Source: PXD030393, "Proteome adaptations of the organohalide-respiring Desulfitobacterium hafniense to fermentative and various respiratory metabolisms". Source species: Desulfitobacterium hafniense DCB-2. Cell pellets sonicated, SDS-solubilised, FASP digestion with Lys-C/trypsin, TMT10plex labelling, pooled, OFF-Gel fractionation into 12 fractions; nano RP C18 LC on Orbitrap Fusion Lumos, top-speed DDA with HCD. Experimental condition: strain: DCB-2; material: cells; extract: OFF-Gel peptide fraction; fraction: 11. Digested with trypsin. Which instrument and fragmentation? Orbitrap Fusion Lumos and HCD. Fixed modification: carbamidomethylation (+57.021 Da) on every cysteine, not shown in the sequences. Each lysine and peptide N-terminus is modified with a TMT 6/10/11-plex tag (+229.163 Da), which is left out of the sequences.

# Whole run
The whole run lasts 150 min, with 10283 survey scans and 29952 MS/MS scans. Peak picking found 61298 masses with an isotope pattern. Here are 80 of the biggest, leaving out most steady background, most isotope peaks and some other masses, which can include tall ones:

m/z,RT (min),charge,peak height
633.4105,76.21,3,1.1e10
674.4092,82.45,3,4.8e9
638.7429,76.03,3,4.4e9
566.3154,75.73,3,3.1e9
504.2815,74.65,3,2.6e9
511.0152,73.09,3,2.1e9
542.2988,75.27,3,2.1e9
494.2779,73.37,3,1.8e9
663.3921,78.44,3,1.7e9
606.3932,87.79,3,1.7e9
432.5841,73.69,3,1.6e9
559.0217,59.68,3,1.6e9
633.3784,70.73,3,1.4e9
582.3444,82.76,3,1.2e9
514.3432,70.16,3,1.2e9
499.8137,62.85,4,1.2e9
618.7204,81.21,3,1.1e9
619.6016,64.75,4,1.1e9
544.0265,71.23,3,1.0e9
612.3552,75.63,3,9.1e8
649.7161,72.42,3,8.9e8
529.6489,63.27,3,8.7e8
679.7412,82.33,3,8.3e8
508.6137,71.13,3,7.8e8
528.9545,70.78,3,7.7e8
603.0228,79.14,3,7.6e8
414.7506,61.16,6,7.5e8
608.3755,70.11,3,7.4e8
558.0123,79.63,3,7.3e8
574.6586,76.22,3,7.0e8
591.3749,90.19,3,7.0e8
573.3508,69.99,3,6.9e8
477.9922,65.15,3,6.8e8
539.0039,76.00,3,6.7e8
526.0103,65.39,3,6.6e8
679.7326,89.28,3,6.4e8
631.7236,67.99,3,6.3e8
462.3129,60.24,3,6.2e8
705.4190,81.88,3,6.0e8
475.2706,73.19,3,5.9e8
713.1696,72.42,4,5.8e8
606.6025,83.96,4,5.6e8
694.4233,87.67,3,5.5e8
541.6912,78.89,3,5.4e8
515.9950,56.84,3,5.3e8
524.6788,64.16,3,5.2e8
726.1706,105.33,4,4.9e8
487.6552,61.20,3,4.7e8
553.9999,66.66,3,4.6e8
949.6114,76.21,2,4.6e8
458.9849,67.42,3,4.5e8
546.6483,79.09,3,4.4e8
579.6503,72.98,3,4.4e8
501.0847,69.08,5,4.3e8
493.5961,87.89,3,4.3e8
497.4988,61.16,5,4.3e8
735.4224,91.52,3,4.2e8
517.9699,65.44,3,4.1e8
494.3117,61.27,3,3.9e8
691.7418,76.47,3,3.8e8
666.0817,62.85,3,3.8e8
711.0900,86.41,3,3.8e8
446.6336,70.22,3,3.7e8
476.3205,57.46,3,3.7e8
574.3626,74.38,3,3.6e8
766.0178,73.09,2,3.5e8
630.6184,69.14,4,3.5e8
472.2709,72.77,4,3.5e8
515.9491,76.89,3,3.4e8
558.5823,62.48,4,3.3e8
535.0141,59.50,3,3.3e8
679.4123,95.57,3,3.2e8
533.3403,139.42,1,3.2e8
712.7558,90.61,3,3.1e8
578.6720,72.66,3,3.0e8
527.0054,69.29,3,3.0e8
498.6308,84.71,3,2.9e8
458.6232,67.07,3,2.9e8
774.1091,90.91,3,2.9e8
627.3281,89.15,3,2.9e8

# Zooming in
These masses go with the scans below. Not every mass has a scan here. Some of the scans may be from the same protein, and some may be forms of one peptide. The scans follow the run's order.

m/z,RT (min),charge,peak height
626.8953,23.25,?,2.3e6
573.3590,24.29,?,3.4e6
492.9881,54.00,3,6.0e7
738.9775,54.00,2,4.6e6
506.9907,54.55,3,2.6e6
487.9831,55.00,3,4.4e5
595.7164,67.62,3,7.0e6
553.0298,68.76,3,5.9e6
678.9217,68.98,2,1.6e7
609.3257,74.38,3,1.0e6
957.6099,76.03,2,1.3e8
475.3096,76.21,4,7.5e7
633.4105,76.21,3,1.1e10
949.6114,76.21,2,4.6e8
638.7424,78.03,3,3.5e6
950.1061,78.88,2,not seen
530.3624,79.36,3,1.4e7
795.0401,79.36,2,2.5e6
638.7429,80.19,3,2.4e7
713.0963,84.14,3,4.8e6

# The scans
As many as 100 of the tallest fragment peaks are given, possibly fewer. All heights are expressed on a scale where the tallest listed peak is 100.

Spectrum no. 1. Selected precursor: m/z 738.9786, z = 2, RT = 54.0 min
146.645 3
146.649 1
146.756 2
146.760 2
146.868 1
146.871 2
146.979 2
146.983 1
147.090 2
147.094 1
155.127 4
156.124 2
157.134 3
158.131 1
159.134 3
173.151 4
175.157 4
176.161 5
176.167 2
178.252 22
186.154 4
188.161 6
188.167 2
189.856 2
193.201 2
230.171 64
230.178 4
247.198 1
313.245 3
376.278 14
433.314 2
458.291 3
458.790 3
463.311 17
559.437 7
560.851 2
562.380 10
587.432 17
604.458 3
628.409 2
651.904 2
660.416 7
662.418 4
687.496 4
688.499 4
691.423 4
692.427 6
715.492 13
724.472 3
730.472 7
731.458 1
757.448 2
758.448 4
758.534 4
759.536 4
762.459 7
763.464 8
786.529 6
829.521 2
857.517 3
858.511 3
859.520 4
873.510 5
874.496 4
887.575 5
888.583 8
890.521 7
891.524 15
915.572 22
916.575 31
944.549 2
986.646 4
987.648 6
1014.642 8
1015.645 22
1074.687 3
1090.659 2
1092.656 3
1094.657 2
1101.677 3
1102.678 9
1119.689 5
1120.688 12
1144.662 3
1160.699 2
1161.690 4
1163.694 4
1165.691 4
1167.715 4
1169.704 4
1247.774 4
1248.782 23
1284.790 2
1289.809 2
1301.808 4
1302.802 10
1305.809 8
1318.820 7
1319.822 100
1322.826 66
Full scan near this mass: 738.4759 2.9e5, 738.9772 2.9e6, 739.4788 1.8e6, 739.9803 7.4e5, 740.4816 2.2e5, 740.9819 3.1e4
Ion assignments: intact tag (230.17), y1 (376.28), b4 2+ (458.29), b4 2+ isotope (458.79), y2 (463.31), a1 (559.44), y3 (562.38), b1 (587.43), a2 (687.50), y4 (691.42), b2 (715.49), a3 (758.53), y5 (762.46), b3 (786.53), a4 (887.58), y6 (890.52), b4 (915.57), a5 (986.65), b5 (1014.64), b6 (1101.68)
Plausible peptides:
1. KQAEVSK (near certain, 99%)
From: Putative cell wall binding repeat 2-containing protein (Dhaf_4483, B8FWI6)

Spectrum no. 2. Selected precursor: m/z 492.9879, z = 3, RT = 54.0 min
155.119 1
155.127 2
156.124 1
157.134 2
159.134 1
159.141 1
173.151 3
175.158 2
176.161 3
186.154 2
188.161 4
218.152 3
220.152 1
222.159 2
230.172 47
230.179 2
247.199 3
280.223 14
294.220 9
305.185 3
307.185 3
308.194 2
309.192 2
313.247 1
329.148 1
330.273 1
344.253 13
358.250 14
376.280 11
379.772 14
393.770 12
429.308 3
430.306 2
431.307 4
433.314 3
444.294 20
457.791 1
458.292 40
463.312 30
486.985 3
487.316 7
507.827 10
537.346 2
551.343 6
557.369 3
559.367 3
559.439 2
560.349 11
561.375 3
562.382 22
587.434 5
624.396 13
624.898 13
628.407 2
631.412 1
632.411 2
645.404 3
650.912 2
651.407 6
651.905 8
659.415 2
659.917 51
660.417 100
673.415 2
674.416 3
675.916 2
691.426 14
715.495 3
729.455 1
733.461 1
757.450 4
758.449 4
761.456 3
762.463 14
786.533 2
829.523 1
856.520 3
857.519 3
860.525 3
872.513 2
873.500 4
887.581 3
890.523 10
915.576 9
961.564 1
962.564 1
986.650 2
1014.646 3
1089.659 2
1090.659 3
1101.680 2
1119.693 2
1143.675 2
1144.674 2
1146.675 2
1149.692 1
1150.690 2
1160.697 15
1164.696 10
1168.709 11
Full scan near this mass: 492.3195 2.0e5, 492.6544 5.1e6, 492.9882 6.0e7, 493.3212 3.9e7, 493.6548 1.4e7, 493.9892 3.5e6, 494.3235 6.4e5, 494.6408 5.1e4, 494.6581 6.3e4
Same neutral mass as scan 1, in a different charge state and at about the same time. The peaks in common include that scan's b5, b6, y1, y2, y3, y4, y5 and y6.
Ion assignments: intact tag (230.17), b1 2+ (294.22), int. QAE (329.15), b2 2+ (358.25), y1 (376.28), b3 2+ (393.77), b4 2+ (458.29), y2 (463.31), precursor-H2O 3+ (486.99), precursor-NH3 3+ (487.32), b5 2+ (507.83), b6 2+ (551.34), a1 (559.44), y3 (562.38), b1 (587.43), y4-H2O (673.42), y4 (691.43), b2 (715.50), y5 (762.46), b3 (786.53), y6-H2O (872.51), y6-NH3 (873.50), a4 (887.58), y6 (890.52), b4 (915.58), a5 (986.65), b5 (1014.65), b6 (1101.68)
Plausible peptides:
1. KQAEVSK (near certain, 99%)
From: Putative cell wall binding repeat 2-containing protein (Dhaf_4483, B8FWI6)

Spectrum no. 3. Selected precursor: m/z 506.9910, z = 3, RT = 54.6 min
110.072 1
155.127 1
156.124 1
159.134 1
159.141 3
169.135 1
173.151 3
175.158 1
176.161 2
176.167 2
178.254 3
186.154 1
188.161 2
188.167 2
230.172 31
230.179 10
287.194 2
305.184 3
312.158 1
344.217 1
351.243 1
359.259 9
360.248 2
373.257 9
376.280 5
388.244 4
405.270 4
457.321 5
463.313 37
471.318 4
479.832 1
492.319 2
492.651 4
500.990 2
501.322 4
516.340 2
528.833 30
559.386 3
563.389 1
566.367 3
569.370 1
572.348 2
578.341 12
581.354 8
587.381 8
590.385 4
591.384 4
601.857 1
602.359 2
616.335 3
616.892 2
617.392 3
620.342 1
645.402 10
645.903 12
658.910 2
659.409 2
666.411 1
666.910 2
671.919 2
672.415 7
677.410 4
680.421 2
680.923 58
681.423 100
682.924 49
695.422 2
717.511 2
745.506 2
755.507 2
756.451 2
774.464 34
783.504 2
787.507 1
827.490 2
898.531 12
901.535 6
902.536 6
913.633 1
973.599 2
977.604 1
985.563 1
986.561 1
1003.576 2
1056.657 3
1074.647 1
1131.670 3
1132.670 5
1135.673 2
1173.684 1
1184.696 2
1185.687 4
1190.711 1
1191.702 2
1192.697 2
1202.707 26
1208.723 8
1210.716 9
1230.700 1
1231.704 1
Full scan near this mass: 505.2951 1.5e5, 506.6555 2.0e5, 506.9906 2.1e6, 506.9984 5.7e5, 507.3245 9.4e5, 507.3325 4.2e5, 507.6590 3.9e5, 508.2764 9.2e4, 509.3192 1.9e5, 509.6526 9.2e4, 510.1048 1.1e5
Ion assignments: intact tag (230.17), b1 (287.19), int. PVD (312.16), a2 (360.25), b3 2+ (373.26), y1 (376.28), b2 (388.24), y2 (463.31), b5 2+ (471.32), precursor-H2O 3+ (500.99), precursor-NH3 3+ (501.32), b6 2+ (528.83), y6 2+ (566.37), b7 2+ (572.35), y3 (578.34), y7 2+ (616.89), y7 2+ isotope (617.39), y4 (677.41), a3 (717.51), b3 (745.51), y5-H2O (756.45), y5 (774.46), b6 (1056.66)
Plausible peptides:
1. GTKPVDSK (near certain, 99%)
From: Putative cell wall binding repeat 2-containing protein (Dhaf_4483, B8FWI6)

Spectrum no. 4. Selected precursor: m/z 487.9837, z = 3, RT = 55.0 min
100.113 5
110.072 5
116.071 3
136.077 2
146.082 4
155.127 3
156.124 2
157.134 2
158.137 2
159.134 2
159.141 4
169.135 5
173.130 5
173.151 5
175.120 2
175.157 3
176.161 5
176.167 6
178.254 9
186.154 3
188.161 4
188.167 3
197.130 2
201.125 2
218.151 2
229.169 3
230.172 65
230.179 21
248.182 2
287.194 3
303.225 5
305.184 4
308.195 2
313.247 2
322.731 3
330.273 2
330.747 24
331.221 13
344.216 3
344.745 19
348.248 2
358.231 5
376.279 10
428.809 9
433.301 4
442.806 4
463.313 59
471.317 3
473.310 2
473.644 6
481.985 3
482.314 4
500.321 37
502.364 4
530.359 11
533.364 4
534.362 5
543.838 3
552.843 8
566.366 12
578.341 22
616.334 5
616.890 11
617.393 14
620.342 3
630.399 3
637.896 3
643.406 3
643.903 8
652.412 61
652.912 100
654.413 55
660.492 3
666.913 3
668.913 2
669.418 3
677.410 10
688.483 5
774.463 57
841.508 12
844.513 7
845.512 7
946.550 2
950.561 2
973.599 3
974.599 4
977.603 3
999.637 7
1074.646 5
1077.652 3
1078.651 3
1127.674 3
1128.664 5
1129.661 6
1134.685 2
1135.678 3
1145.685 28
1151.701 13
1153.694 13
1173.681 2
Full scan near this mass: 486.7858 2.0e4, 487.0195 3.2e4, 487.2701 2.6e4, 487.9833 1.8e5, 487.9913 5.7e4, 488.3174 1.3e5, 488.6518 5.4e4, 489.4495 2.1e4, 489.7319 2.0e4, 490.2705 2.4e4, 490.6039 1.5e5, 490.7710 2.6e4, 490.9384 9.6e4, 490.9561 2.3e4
Against scan 3, this peptide measures about 57.02 Da lighter. The peaks in common include that scan's y1, y2, y3, y4, y5 and y6 2+. Moved by the same mass, divided by the ion's charge: that scan's b2 to 331.22 (b1 here), b3 to 688.48 (b2 here), b3 2+ to 344.75 (b2 2+ here), b5 2+ to 442.81 (b4 2+ here), b6 to 999.64 (b5 here).
Ion assignments: intact tag (230.17), a1 (303.23), b1 (331.22), b2 2+ (344.75), y1 (376.28), b4 2+ (442.81), y2 (463.31), precursor-H2O 3+ (481.99), precursor-NH3 3+ (482.31), b5 2+ (500.32), b6 2+ (543.84), y6 2+ (566.37), y3 (578.34), a2 (660.49), int. KPVD (669.42), y4 (677.41), b2 (688.48), y5 (774.46), b5 (999.64)
Plausible peptides:
1. TKPVDSK (near certain, 99%)
From: Putative cell wall binding repeat 2-containing protein (Dhaf_4483, B8FWI6)

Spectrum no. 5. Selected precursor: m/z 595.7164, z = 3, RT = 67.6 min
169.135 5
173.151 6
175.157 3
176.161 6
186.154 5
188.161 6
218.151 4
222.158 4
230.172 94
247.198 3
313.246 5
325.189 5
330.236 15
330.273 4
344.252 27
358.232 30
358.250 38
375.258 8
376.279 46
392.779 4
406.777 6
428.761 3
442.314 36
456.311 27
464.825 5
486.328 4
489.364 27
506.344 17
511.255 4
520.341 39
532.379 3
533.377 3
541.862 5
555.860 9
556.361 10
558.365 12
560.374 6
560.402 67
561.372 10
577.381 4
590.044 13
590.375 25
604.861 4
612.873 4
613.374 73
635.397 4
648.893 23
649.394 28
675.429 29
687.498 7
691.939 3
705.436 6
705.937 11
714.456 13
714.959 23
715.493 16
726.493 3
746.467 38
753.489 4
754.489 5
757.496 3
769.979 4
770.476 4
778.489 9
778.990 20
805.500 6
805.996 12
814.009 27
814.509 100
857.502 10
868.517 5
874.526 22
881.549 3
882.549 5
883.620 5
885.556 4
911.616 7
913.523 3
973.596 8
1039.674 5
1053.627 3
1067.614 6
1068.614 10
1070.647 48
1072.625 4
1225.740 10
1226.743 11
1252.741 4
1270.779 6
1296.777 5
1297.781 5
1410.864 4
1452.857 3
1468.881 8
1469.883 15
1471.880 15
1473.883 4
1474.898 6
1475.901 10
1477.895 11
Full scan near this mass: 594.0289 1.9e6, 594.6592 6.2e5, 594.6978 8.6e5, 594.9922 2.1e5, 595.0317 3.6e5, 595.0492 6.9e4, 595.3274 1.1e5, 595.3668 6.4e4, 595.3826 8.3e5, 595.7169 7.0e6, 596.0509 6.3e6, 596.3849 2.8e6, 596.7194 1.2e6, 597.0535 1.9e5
Ion assignments: intact tag (230.17), int. PVQ (325.19), a1 (330.24), b1 (358.23), b2 2+ (358.25), y1 (376.28), b3 2+ (406.78), y6-H2O 2+ (428.76), b4 2+ (456.31), y2 (489.36), int. PVQAD (511.26), b5 2+ (520.34), b6 2+ (555.86), b6 2+ isotope (556.36), y3 (560.40), precursor-NH3 3+ (590.04), precursor-NH3 3+ isotope (590.38), b7-NH3 2+ (604.86), b7 2+ (613.37), b8 2+ (648.89), b8 2+ isotope (649.39), y4 (675.43), a2 (687.50), b9 2+ (705.44), y9 2+ (714.46), b2 (715.49), y5 (746.47), y6-NH3 (857.50), y6 (874.53), a4 (883.62), b4 (911.62), y7 (973.60), b5 (1039.67), y8-NH3 (1053.63), y8 (1070.65), b7 (1225.74), b7 isotope (1226.74), b8 (1296.78), b8 isotope (1297.78)
Plausible peptides:
1. QKPVQADALK (near certain, 99%)
From: Putative cell wall binding repeat 2-containing protein (Dhaf_4483, B8FWI6)

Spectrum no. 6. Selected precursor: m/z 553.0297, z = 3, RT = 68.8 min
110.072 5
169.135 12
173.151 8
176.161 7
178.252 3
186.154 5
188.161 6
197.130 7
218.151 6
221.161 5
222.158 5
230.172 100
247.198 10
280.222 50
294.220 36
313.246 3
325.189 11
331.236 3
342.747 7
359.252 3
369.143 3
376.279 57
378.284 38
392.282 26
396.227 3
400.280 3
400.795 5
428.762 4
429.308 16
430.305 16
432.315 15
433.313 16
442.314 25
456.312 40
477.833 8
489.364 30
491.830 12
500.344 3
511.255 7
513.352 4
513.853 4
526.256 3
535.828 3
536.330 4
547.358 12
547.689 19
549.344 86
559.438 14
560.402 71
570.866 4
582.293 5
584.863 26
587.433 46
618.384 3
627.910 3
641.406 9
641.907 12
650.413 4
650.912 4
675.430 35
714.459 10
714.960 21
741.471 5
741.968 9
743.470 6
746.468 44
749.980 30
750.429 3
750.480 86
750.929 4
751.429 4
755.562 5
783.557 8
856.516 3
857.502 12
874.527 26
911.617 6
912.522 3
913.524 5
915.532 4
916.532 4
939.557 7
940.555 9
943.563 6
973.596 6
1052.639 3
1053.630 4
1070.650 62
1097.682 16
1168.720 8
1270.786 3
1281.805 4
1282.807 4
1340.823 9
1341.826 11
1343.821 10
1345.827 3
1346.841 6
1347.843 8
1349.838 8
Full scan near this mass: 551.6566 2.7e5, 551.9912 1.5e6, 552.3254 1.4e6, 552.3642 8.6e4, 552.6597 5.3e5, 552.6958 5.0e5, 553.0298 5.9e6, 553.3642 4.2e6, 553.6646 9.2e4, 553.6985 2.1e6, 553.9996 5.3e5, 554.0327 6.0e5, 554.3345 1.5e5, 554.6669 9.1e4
Compared with scan 5, this peptide measures about 128.06 Da lighter. Recurring here: scan 5's y1, y2, y3, y4, y5, y6, y7 and y8. Shifted by that mass, divided by the ion's charge: scan 5's b2 to 587.43 (b1 here), b2 2+ to 294.22 (b1 2+ here), b3 2+ to 342.75 (b2 2+ here), b4 to 783.56 (b3 here), b4 2+ to 392.28 (b3 2+ here).
Ion assignments: int. PV-CO (169.14), int. PV (197.13), intact tag (230.17), b1 2+ (294.22), int. PVQ (325.19), b2 2+ (342.75), y1-NH3 (359.25), y1 (376.28), b3 2+ (392.28), int. PVQA (396.23), y6-H2O 2+ (428.76), b4 2+ (456.31), y2 (489.36), b5 2+ (491.83), int. PVQAD (511.26), y8 2+ (535.83), y8 2+ isotope (536.33), precursor-NH3 3+ (547.36), precursor-NH3 3+ isotope (547.69), b6 2+ (549.34), a1 (559.44), y3 (560.40), int. PVQADA (582.29), b7 2+ (584.86), b1 (587.43), b8 2+ (641.41), b8 2+ isotope (641.91), y4 (675.43), y5 (746.47), a3 (755.56), b3 (783.56), y6-H2O (856.52), y6-NH3 (857.50), y6 (874.53), b4 (911.62), y7 (973.60), y8-H2O (1052.64), y8-NH3 (1053.63), y8 (1070.65), b6 (1097.68), b7 (1168.72), b8 (1281.81), b8 isotope (1282.81)
Plausible peptides:
1. KPVQADALK (near certain, 99%)
From: Putative cell wall binding repeat 2-containing protein (Dhaf_4483, B8FWI6)

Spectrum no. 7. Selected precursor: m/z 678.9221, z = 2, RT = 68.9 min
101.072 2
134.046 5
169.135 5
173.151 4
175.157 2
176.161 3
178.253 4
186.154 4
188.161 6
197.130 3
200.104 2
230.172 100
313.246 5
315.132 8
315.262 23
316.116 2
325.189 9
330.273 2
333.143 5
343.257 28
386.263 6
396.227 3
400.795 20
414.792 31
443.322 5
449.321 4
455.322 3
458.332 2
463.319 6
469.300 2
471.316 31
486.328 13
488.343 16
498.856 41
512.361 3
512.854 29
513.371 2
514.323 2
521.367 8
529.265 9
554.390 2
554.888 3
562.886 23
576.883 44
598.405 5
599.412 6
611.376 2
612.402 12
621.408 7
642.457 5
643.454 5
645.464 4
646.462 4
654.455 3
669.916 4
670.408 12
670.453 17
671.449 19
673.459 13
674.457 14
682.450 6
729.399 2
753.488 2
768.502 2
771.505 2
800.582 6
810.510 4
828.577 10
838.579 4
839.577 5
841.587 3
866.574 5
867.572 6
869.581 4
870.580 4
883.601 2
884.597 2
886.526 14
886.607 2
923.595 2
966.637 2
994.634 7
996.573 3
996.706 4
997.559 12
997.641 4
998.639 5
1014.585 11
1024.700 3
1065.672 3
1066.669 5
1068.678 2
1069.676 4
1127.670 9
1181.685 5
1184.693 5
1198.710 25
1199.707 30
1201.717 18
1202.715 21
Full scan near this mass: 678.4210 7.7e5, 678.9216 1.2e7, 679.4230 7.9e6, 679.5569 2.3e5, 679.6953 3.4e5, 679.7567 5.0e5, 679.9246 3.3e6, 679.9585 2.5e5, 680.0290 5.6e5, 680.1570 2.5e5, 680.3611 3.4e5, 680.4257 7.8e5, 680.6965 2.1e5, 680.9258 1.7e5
Ion assignments: imm Q (101.07), y1 (134.05), intact tag (230.17), y3-H2O (315.13), a1 (315.26), y3-NH3 (316.12), int. PVQ (325.19), y3 (333.14), b1 (343.26), int. PVQA (396.23), a2 (443.32), b4 2+ (463.32), b2 (471.32), b5 2+ (512.85), y5 (529.27), int. KPV (554.39), b6 2+ (576.88), b7 2+ (612.40), precursor-H2O 2+ (669.92), precursor-NH3 2+ (670.41), int. QKPV (682.45), a3 (800.58), b3 (828.58), y6 (886.53), y7-H2O (996.57), a5 (996.71), y7-NH3 (997.56), y7 (1014.59), b5 (1024.70)
Plausible peptides:
1. IQKPVQAD (near certain, 99%)
From: Putative cell wall binding repeat 2-containing protein (Dhaf_4483, B8FWI6)

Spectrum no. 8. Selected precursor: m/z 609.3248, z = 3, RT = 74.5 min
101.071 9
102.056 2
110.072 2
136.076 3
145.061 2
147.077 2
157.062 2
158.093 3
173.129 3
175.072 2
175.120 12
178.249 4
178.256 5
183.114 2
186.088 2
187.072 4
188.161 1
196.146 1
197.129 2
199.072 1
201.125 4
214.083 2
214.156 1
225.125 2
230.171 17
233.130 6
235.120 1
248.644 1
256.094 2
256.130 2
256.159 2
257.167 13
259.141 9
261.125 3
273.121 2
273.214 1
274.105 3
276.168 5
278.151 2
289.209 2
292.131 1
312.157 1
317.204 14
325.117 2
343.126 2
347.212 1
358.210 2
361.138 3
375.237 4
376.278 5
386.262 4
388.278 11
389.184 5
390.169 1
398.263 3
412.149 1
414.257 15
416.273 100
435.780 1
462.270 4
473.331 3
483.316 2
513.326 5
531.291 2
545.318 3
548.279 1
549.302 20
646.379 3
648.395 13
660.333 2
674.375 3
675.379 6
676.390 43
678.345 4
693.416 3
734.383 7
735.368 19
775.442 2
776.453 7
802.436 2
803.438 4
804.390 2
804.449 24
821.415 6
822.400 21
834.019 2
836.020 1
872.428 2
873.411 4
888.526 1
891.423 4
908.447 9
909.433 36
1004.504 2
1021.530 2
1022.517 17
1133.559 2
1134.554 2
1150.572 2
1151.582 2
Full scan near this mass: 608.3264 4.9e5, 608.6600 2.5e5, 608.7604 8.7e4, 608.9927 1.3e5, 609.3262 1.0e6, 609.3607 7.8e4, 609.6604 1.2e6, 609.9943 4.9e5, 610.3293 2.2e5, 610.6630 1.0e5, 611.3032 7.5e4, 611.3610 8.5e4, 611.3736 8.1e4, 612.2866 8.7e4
Ion assignments: imm Q (101.07), imm Y (136.08), int. SG (145.06), int. SS-CO (147.08), int. SS-H2O (157.06), y1-NH3 (158.09), int. LS-CO (173.13), int. SS (175.07), y1 (175.12), int. LS-H2O (183.11), int. GQ(+0.98) (187.07), int. VP (197.13), int. LS (201.13), intact tag (230.17), int. PY-CO (233.13), int. SGQ(+0.98)-H2O (256.09), y2-NH3 (259.14), int. PY (261.13), int. SGQ(+0.98) (274.11), y2 (276.17), a1 (289.21), int. YQ (292.13), b1 (317.20), y3-NH3 (358.21), int. SSGQ(+0.98) (361.14), y3 (375.24), a2 (388.28), int. PYQ (389.18), b2-H2O (398.26), b2 (416.27), y4 (462.27), b3 (513.33), y5-H2O (531.29), y5 (549.30), a4 (648.40), y6-H2O (660.33), b4 (676.39), y6 (678.35), y7 (735.37), a5 (776.45), y8-H2O (804.39), b5 (804.45), y8 (822.40), y9-H2O (891.42), y9 (909.43), y10-H2O (1004.50), y10 (1022.52), y11-NH3 (1133.56), y11-NH3 isotope (1134.55), y11 (1150.57), y11 isotope (1151.58)
Plausible peptides:
1. SVPYQLSSGQ(+0.98)SSVTR (near certain, 99%)
From: Putative cell wall binding repeat 2-containing protein (Dhaf_4483, B8FWI6)

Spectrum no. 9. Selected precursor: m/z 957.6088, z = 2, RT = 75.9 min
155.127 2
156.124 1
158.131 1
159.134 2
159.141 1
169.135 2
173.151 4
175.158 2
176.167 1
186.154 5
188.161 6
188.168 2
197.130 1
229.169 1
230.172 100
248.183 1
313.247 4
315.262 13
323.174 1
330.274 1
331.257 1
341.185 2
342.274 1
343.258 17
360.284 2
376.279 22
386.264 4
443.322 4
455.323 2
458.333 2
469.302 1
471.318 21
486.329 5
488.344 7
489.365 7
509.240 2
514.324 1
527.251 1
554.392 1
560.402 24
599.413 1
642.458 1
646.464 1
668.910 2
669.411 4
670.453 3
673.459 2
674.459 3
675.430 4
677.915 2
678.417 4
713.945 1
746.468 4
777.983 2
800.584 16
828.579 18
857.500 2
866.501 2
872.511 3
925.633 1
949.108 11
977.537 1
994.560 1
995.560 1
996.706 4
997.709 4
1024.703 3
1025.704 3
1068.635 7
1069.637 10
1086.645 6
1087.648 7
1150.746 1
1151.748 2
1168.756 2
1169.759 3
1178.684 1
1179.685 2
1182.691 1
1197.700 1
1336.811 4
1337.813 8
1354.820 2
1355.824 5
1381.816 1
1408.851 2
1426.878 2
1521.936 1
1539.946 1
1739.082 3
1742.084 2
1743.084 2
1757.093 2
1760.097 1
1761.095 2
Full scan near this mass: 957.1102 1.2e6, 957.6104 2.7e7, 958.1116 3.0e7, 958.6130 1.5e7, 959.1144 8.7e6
Ion assignments: no assignments
Plausible peptides: unknown

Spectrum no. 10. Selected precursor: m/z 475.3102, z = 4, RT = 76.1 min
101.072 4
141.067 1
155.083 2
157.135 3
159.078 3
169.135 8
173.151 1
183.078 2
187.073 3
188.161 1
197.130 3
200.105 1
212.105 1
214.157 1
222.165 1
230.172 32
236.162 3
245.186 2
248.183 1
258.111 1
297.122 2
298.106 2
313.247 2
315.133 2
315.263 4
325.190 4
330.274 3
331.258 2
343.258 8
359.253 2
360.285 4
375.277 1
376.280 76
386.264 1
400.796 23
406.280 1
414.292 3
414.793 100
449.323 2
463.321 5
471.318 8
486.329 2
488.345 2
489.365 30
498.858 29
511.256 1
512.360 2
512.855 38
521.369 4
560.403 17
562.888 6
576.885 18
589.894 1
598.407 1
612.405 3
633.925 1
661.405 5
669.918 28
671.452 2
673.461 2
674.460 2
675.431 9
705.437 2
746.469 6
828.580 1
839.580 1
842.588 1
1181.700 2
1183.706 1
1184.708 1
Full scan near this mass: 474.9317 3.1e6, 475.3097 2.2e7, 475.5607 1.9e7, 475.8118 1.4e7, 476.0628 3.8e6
Compared with scan 5, this peptide measures about 113.08 Da heavier. Recurring here: scan 5's y1, y2, y3, y4 and y5. Moved by the same mass, divided by the ion's charge: that scan's b1 to 471.32 (b2 here), b2 to 828.58 (b3 here), b2 2+ to 414.79 (b3 2+ here), b3 2+ to 463.32 (b4 2+ here), b4 2+ to 512.86 (b5 2+ here).
Ion assignments: imm Q (101.07), int. AD-CO (159.08), int. PV-CO (169.14), int. AD (187.07), int. PV (197.13), int. QA (200.11), intact tag (230.17), y2 2+ (245.19), int. ADA (258.11), int. QAD (315.13), a1 (315.26), int. PVQ (325.19), b1 (343.26), y1-NH3 (359.25), y1 (376.28), b3-NH3 2+ (406.28), b3 2+ (414.79), b4 2+ (463.32), b2 (471.32), int. QK (486.33), y2 (489.37), int. PVQAD (511.26), b5 2+ (512.86), y3 (560.40), b6 2+ (576.89), b7 2+ (612.41), b8-NH3 2+ (661.41), b8 2+ (669.92), y4 (675.43), b9 2+ (705.44), y5 (746.47), b3 (828.58)
Plausible peptides:
1. IQKPVQADALK (near certain, 99%)
From: Putative cell wall binding repeat 2-containing protein (Dhaf_4483, B8FWI6)

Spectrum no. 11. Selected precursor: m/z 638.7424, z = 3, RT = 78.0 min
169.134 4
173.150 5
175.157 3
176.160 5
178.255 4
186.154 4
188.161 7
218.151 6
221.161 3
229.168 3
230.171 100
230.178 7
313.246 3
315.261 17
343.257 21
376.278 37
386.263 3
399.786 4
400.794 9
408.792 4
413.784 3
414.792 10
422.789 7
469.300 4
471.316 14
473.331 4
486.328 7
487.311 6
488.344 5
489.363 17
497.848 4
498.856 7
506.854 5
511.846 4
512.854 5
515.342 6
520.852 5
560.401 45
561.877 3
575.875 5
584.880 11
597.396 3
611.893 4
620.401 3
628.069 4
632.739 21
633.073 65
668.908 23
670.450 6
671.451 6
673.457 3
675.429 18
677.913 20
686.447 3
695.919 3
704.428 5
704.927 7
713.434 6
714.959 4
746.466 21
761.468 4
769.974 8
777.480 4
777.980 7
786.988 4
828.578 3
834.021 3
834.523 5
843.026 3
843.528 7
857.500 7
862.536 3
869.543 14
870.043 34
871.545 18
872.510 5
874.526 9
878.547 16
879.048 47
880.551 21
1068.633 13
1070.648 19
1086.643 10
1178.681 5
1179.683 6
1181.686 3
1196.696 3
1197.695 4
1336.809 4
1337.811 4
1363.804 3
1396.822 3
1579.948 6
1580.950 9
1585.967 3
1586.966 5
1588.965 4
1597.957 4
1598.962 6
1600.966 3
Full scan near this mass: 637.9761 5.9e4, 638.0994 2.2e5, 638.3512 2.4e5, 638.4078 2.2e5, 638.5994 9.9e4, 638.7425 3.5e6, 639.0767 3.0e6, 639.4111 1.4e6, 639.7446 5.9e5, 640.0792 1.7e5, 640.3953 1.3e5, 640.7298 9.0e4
Compared with scan 10, this peptide measures about 15.99 Da heavier. Recurring here: scan 10's b2, b3, b3 2+, y1, y2, y3, y4 and y5. Shifted by that mass, divided by the ion's charge: scan 10's b5 2+ to 520.85, b6 2+ to 584.88, b7 2+ to 620.40, b8 2+ to 677.91, b9 2+ to 713.43.
Ion assignments: intact tag (230.17), a1 (315.26), b1 (343.26), y1 (376.28), b3 2+ (414.79), b2 (471.32), int. QK (486.33), y2 (489.36), b5-H2O 2+ (511.85), b5 2+ (520.85), y3 (560.40), b6-H2O 2+ (575.88), b6 2+ (584.88), b7 2+ (620.40), precursor-H2O 3+ (632.74), precursor-NH3 3+ (633.07), b8-H2O 2+ (668.91), y4 (675.43), b8 2+ (677.91), b9-H2O 2+ (704.43), b9-H2O 2+ isotope (704.93), b9 2+ (713.43), y5 (746.47), b10-NH3 2+ (761.47), b10 2+ (769.97), y10-H2O 2+ (777.48), y10-H2O 2+ isotope (777.98), b3 (828.58), y6-NH3 (857.50), y6 (874.53), y8-H2O (1068.63), y8 (1086.64), b8-H2O (1336.81), b8-H2O isotope (1337.81)
Plausible peptides:
1. IQKP(+15.99)VQADALK (likely, 70%)
From: Putative cell wall binding repeat 2-containing protein (Dhaf_4483, B8FWI6), if the peptide is right

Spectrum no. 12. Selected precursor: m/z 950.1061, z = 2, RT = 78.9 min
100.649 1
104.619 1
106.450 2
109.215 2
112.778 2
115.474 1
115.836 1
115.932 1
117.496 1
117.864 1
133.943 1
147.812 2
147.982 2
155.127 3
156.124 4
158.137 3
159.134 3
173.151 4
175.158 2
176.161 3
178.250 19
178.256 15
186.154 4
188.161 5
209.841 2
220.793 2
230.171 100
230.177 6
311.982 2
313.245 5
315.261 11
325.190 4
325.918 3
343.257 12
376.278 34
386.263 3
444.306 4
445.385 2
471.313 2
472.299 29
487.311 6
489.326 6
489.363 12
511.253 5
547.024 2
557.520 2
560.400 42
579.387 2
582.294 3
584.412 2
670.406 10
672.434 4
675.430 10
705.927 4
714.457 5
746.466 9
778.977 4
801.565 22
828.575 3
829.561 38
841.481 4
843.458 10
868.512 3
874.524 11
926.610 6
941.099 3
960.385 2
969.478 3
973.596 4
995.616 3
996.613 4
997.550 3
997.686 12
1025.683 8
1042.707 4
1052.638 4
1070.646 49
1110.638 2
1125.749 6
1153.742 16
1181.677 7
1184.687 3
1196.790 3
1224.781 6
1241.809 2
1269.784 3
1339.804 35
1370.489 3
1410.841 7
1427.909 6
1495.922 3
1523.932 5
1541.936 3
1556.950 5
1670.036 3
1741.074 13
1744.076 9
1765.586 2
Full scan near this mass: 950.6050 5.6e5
Against scan 10, this peptide measures about 0.99 Da heavier. Shared peaks include that scan's b1, y1, y2, y3, y4 and y5. Shifted by that mass, divided by the ion's charge: scan 10's b2 to 472.30, b3 to 829.56, b8 2+ to 670.41, b9 2+ to 705.93.
Ion assignments: intact tag (230.17), a1 (315.26), int. PVQ (325.19), b1 (343.26), y1 (376.28), a2 (444.31), b2 (472.30), int. Q(+0.98)K (487.31), y2 (489.36), int. PVQAD (511.25), y3 (560.40), int. PVQADA (582.29), b8 2+ (670.41), y4 (675.43), b9 2+ (705.93), y9 2+ (714.46), y5 (746.47), y10 2+ (778.98), a3 (801.57), b3 (829.56), y6 (874.52), b4 (926.61), precursor-H2O 2+ (941.10), y7 (973.60), a5 (997.69), b5 (1025.68), y8-H2O (1052.64), y8 (1070.65), a6 (1125.75), b6 (1153.74), a7 (1196.79), b7 (1224.78), b8 (1339.80), b9 (1410.84), y9 (1427.91), b10 (1523.93), y10 (1556.95)
Plausible peptides:
1. IQ(+0.98)KPVQADALK (near certain, 99%)
From: Putative cell wall binding repeat 2-containing protein (Dhaf_4483, B8FWI6)

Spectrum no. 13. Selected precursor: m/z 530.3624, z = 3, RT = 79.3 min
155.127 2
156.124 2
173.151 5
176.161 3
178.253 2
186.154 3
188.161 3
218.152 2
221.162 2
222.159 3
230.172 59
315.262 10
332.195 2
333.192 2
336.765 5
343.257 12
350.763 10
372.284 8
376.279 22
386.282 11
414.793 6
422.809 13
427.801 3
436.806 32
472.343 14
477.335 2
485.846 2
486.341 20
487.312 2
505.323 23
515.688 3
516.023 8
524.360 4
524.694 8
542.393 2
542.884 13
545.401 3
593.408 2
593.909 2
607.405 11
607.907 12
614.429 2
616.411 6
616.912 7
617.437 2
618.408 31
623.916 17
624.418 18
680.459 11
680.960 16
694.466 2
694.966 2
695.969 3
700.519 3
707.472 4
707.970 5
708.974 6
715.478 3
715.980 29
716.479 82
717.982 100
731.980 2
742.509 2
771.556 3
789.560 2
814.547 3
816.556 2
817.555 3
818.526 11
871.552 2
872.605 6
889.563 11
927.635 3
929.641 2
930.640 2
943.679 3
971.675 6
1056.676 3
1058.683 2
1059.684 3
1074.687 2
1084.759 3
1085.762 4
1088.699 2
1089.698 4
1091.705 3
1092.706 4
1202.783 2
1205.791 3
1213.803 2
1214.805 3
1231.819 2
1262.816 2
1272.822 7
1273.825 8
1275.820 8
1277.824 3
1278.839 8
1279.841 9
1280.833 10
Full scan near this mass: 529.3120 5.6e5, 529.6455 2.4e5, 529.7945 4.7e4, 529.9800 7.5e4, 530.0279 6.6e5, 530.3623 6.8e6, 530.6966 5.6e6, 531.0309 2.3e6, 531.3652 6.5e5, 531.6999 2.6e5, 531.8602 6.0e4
Ion assignments: intact tag (230.17), a1 (315.26), b1 (343.26), b2 2+ (350.76), y1 (376.28), b3 2+ (386.28), b4-H2O 2+ (427.80), b4 2+ (436.81), b5-H2O 2+ (477.34), b5 2+ (486.34), y2-H2O (487.31), y2 (505.32), precursor-H2O 3+ (524.36), b6 2+ (542.88), b7 2+ (607.41), b7 2+ isotope (607.91), y3 (618.41), y7 2+ (623.92), y7 2+ isotope (624.42), b2 (700.52), b3 (771.56), y5 (818.53), y6-H2O (871.55), b4 (872.61), y6 (889.56), a5 (943.68), b5 (971.68), b6 (1084.76), b6 isotope (1085.76), b7 (1213.80), b7 isotope (1214.81)
Plausible peptides:
1. IKATVLEK (near certain, 99%)
From: Putative cell wall binding repeat 2-containing protein (Dhaf_4483, B8FWI6)

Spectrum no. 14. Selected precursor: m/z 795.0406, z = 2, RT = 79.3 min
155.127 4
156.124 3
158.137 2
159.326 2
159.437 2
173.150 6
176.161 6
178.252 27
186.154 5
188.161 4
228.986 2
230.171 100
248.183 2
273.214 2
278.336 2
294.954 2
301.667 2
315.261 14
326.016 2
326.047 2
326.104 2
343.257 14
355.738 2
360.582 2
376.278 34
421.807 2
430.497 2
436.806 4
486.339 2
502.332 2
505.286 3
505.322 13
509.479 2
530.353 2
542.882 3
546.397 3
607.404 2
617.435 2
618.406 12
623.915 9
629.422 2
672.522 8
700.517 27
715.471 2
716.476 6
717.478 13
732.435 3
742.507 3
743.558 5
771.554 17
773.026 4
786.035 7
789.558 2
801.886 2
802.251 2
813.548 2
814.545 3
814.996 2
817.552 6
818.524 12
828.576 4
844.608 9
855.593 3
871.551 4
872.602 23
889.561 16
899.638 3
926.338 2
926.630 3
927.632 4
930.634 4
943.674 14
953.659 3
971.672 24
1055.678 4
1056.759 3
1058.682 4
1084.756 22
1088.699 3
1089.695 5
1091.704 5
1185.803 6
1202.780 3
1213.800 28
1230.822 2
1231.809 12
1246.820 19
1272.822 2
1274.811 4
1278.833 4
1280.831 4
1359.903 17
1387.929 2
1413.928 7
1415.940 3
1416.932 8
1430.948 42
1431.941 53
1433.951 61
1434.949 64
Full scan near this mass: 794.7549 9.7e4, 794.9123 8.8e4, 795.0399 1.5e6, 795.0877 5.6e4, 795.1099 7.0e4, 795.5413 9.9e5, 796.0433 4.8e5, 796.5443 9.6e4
The same neutral mass as scan 13, in a different charge state and at about the same time. Shared peaks include that scan's b7, b7 2+, y1, y2, y3, y5, y6 and y7 2+.
Ion assignments: intact tag (230.17), a1 (315.26), b1 (343.26), y1 (376.28), b4 2+ (436.81), b5 2+ (486.34), y2 (505.32), int. KAT (530.35), b6 2+ (542.88), b7 2+ (607.40), y3 (618.41), y7 2+ (623.92), int. KATV (629.42), a2 (672.52), b2 (700.52), y4 (717.48), a3 (743.56), b3 (771.55), precursor-H2O 2+ (786.04), y5 (818.52), a4 (844.61), y6-H2O (871.55), b4 (872.60), y6 (889.56), a5 (943.67), b5-H2O (953.66), b5 (971.67), a6 (1056.76), b6 (1084.76), a7 (1185.80), b7 (1213.80), y7 (1246.82)
Plausible peptides:
1. IKATVLEK (near certain, 99%)
From: Putative cell wall binding repeat 2-containing protein (Dhaf_4483, B8FWI6)

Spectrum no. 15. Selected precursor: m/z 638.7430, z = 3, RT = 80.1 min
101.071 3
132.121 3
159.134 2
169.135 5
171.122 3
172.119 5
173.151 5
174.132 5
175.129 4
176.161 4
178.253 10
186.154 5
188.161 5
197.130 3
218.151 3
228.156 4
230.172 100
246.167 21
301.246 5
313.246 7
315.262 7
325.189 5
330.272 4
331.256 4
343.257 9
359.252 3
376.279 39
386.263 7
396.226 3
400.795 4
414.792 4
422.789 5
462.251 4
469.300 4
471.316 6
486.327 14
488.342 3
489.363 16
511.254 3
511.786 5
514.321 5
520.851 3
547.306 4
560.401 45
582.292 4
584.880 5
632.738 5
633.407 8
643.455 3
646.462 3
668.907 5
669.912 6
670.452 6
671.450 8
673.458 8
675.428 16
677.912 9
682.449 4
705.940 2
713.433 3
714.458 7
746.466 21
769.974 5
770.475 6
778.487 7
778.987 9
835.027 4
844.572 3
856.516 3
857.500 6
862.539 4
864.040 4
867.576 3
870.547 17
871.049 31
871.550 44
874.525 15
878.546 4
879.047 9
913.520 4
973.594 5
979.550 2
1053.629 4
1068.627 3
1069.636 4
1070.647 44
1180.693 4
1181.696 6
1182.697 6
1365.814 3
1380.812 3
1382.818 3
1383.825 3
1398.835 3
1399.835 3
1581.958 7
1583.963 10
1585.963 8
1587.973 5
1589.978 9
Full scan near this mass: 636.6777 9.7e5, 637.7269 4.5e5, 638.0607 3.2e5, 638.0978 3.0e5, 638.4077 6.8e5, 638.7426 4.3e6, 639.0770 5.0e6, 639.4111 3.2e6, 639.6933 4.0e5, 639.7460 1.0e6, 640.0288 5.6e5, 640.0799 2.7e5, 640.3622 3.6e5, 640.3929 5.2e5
Ion assignments: no assignments
Plausible peptides: no peptide assigned

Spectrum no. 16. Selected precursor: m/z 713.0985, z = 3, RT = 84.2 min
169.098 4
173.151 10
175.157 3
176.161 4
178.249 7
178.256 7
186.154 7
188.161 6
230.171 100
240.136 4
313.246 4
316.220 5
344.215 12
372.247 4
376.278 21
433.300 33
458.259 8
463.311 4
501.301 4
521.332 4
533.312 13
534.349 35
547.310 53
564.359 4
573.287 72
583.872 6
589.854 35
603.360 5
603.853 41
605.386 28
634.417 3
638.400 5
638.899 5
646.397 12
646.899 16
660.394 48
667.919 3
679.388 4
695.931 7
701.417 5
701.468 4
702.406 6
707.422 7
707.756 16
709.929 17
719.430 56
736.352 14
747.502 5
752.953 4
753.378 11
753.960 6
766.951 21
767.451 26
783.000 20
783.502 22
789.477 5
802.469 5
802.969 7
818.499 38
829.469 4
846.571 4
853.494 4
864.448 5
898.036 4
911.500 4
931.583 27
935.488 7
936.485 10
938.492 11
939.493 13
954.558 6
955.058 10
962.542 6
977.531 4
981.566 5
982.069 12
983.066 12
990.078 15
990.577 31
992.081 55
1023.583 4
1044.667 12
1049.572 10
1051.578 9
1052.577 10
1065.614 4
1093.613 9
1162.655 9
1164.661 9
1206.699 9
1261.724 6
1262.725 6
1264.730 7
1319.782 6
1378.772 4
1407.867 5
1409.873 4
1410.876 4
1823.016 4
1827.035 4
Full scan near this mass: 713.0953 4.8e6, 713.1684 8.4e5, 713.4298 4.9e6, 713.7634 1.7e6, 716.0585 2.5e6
Ion assignments: intact tag (230.17), a1 (316.22), b1 (344.22), y1 (376.28), y2 (433.30), b2 (458.26), int. YK (521.33), y3 (534.35), b5 2+ (547.31), b3 (573.29), b6 2+ (603.85), y4 (605.39), int. YKI (634.42), b7 2+ (660.39), y5-H2O (701.42), y9 2+ (701.47), y5-NH3 (702.41), precursor-NH3 3+ (707.42), precursor-NH3 3+ isotope (707.76), b8 2+ (709.93), y5 (719.43), b4 (736.35), int. YKIL (747.50), b9 2+ (766.95), b9 2+ isotope (767.45), y10 2+ (783.00), y10 2+ isotope (783.50), b10 2+ (802.47), b10 2+ isotope (802.97), y6 (818.50), y7 (931.58), y8 (1044.67), a5 (1065.61), b5 (1093.61), b6 (1206.70), b7 (1319.78)
Plausible peptides:
1. NNDYKILVNATGK (near certain, 99%)
From: Putative cell wall binding repeat 2-containing protein (Dhaf_4483, B8FWI6)

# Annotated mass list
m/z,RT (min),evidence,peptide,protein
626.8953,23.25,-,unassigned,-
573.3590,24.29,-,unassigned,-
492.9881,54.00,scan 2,KQAEVSK,Putative cell wall binding repeat 2-containing protein (B8FWI6)
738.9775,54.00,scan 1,KQAEVSK,Putative cell wall binding repeat 2-containing protein (B8FWI6)
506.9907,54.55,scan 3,GTKPVDSK,Putative cell wall binding repeat 2-containing protein (B8FWI6)
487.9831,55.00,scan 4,TKPVDSK,Putative cell wall binding repeat 2-containing protein (B8FWI6)
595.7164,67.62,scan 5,QKPVQADALK,Putative cell wall binding repeat 2-containing protein (B8FWI6)
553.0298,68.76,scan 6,KPVQADALK,Putative cell wall binding repeat 2-containing protein (B8FWI6)
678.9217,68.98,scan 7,IQKPVQAD,Putative cell wall binding repeat 2-containing protein (B8FWI6)
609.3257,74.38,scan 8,SVPYQLSSGQ(+0.98)SSVTR,Putative cell wall binding repeat 2-containing protein (B8FWI6)
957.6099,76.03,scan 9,unassigned,-
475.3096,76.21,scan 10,IQKPVQADALK,Putative cell wall binding repeat 2-containing protein (B8FWI6)
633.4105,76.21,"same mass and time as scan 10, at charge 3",IQKPVQADALK,Putative cell wall binding repeat 2-containing protein (B8FWI6)
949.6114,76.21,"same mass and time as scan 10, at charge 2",IQKPVQADALK,Putative cell wall binding repeat 2-containing protein (B8FWI6)
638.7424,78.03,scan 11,IQKP(+15.99)VQADALK (uncertain),"Putative cell wall binding repeat 2-containing protein (B8FWI6), if the peptide is right"
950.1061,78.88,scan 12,IQ(+0.98)KPVQADALK,Putative cell wall binding repeat 2-containing protein (B8FWI6)
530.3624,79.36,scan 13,IKATVLEK,Putative cell wall binding repeat 2-containing protein (B8FWI6)
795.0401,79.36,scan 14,IKATVLEK,Putative cell wall binding repeat 2-containing protein (B8FWI6)
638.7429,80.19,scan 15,unassigned,-
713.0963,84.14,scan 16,NNDYKILVNATGK,Putative cell wall binding repeat 2-containing protein (B8FWI6)

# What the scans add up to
- Scans 1, 2, 3, 4, 5, 6, 7, 8, 10, 12, 13, 14 and 16: 10 peptides of Putative cell wall binding repeat 2-containing protein (Dhaf_4483, B8FWI6). These scans cover residues 622-628, 689-703, 722-732, 789-809 and 865-872 of its 1135 residues. Scan 11 may belong here too.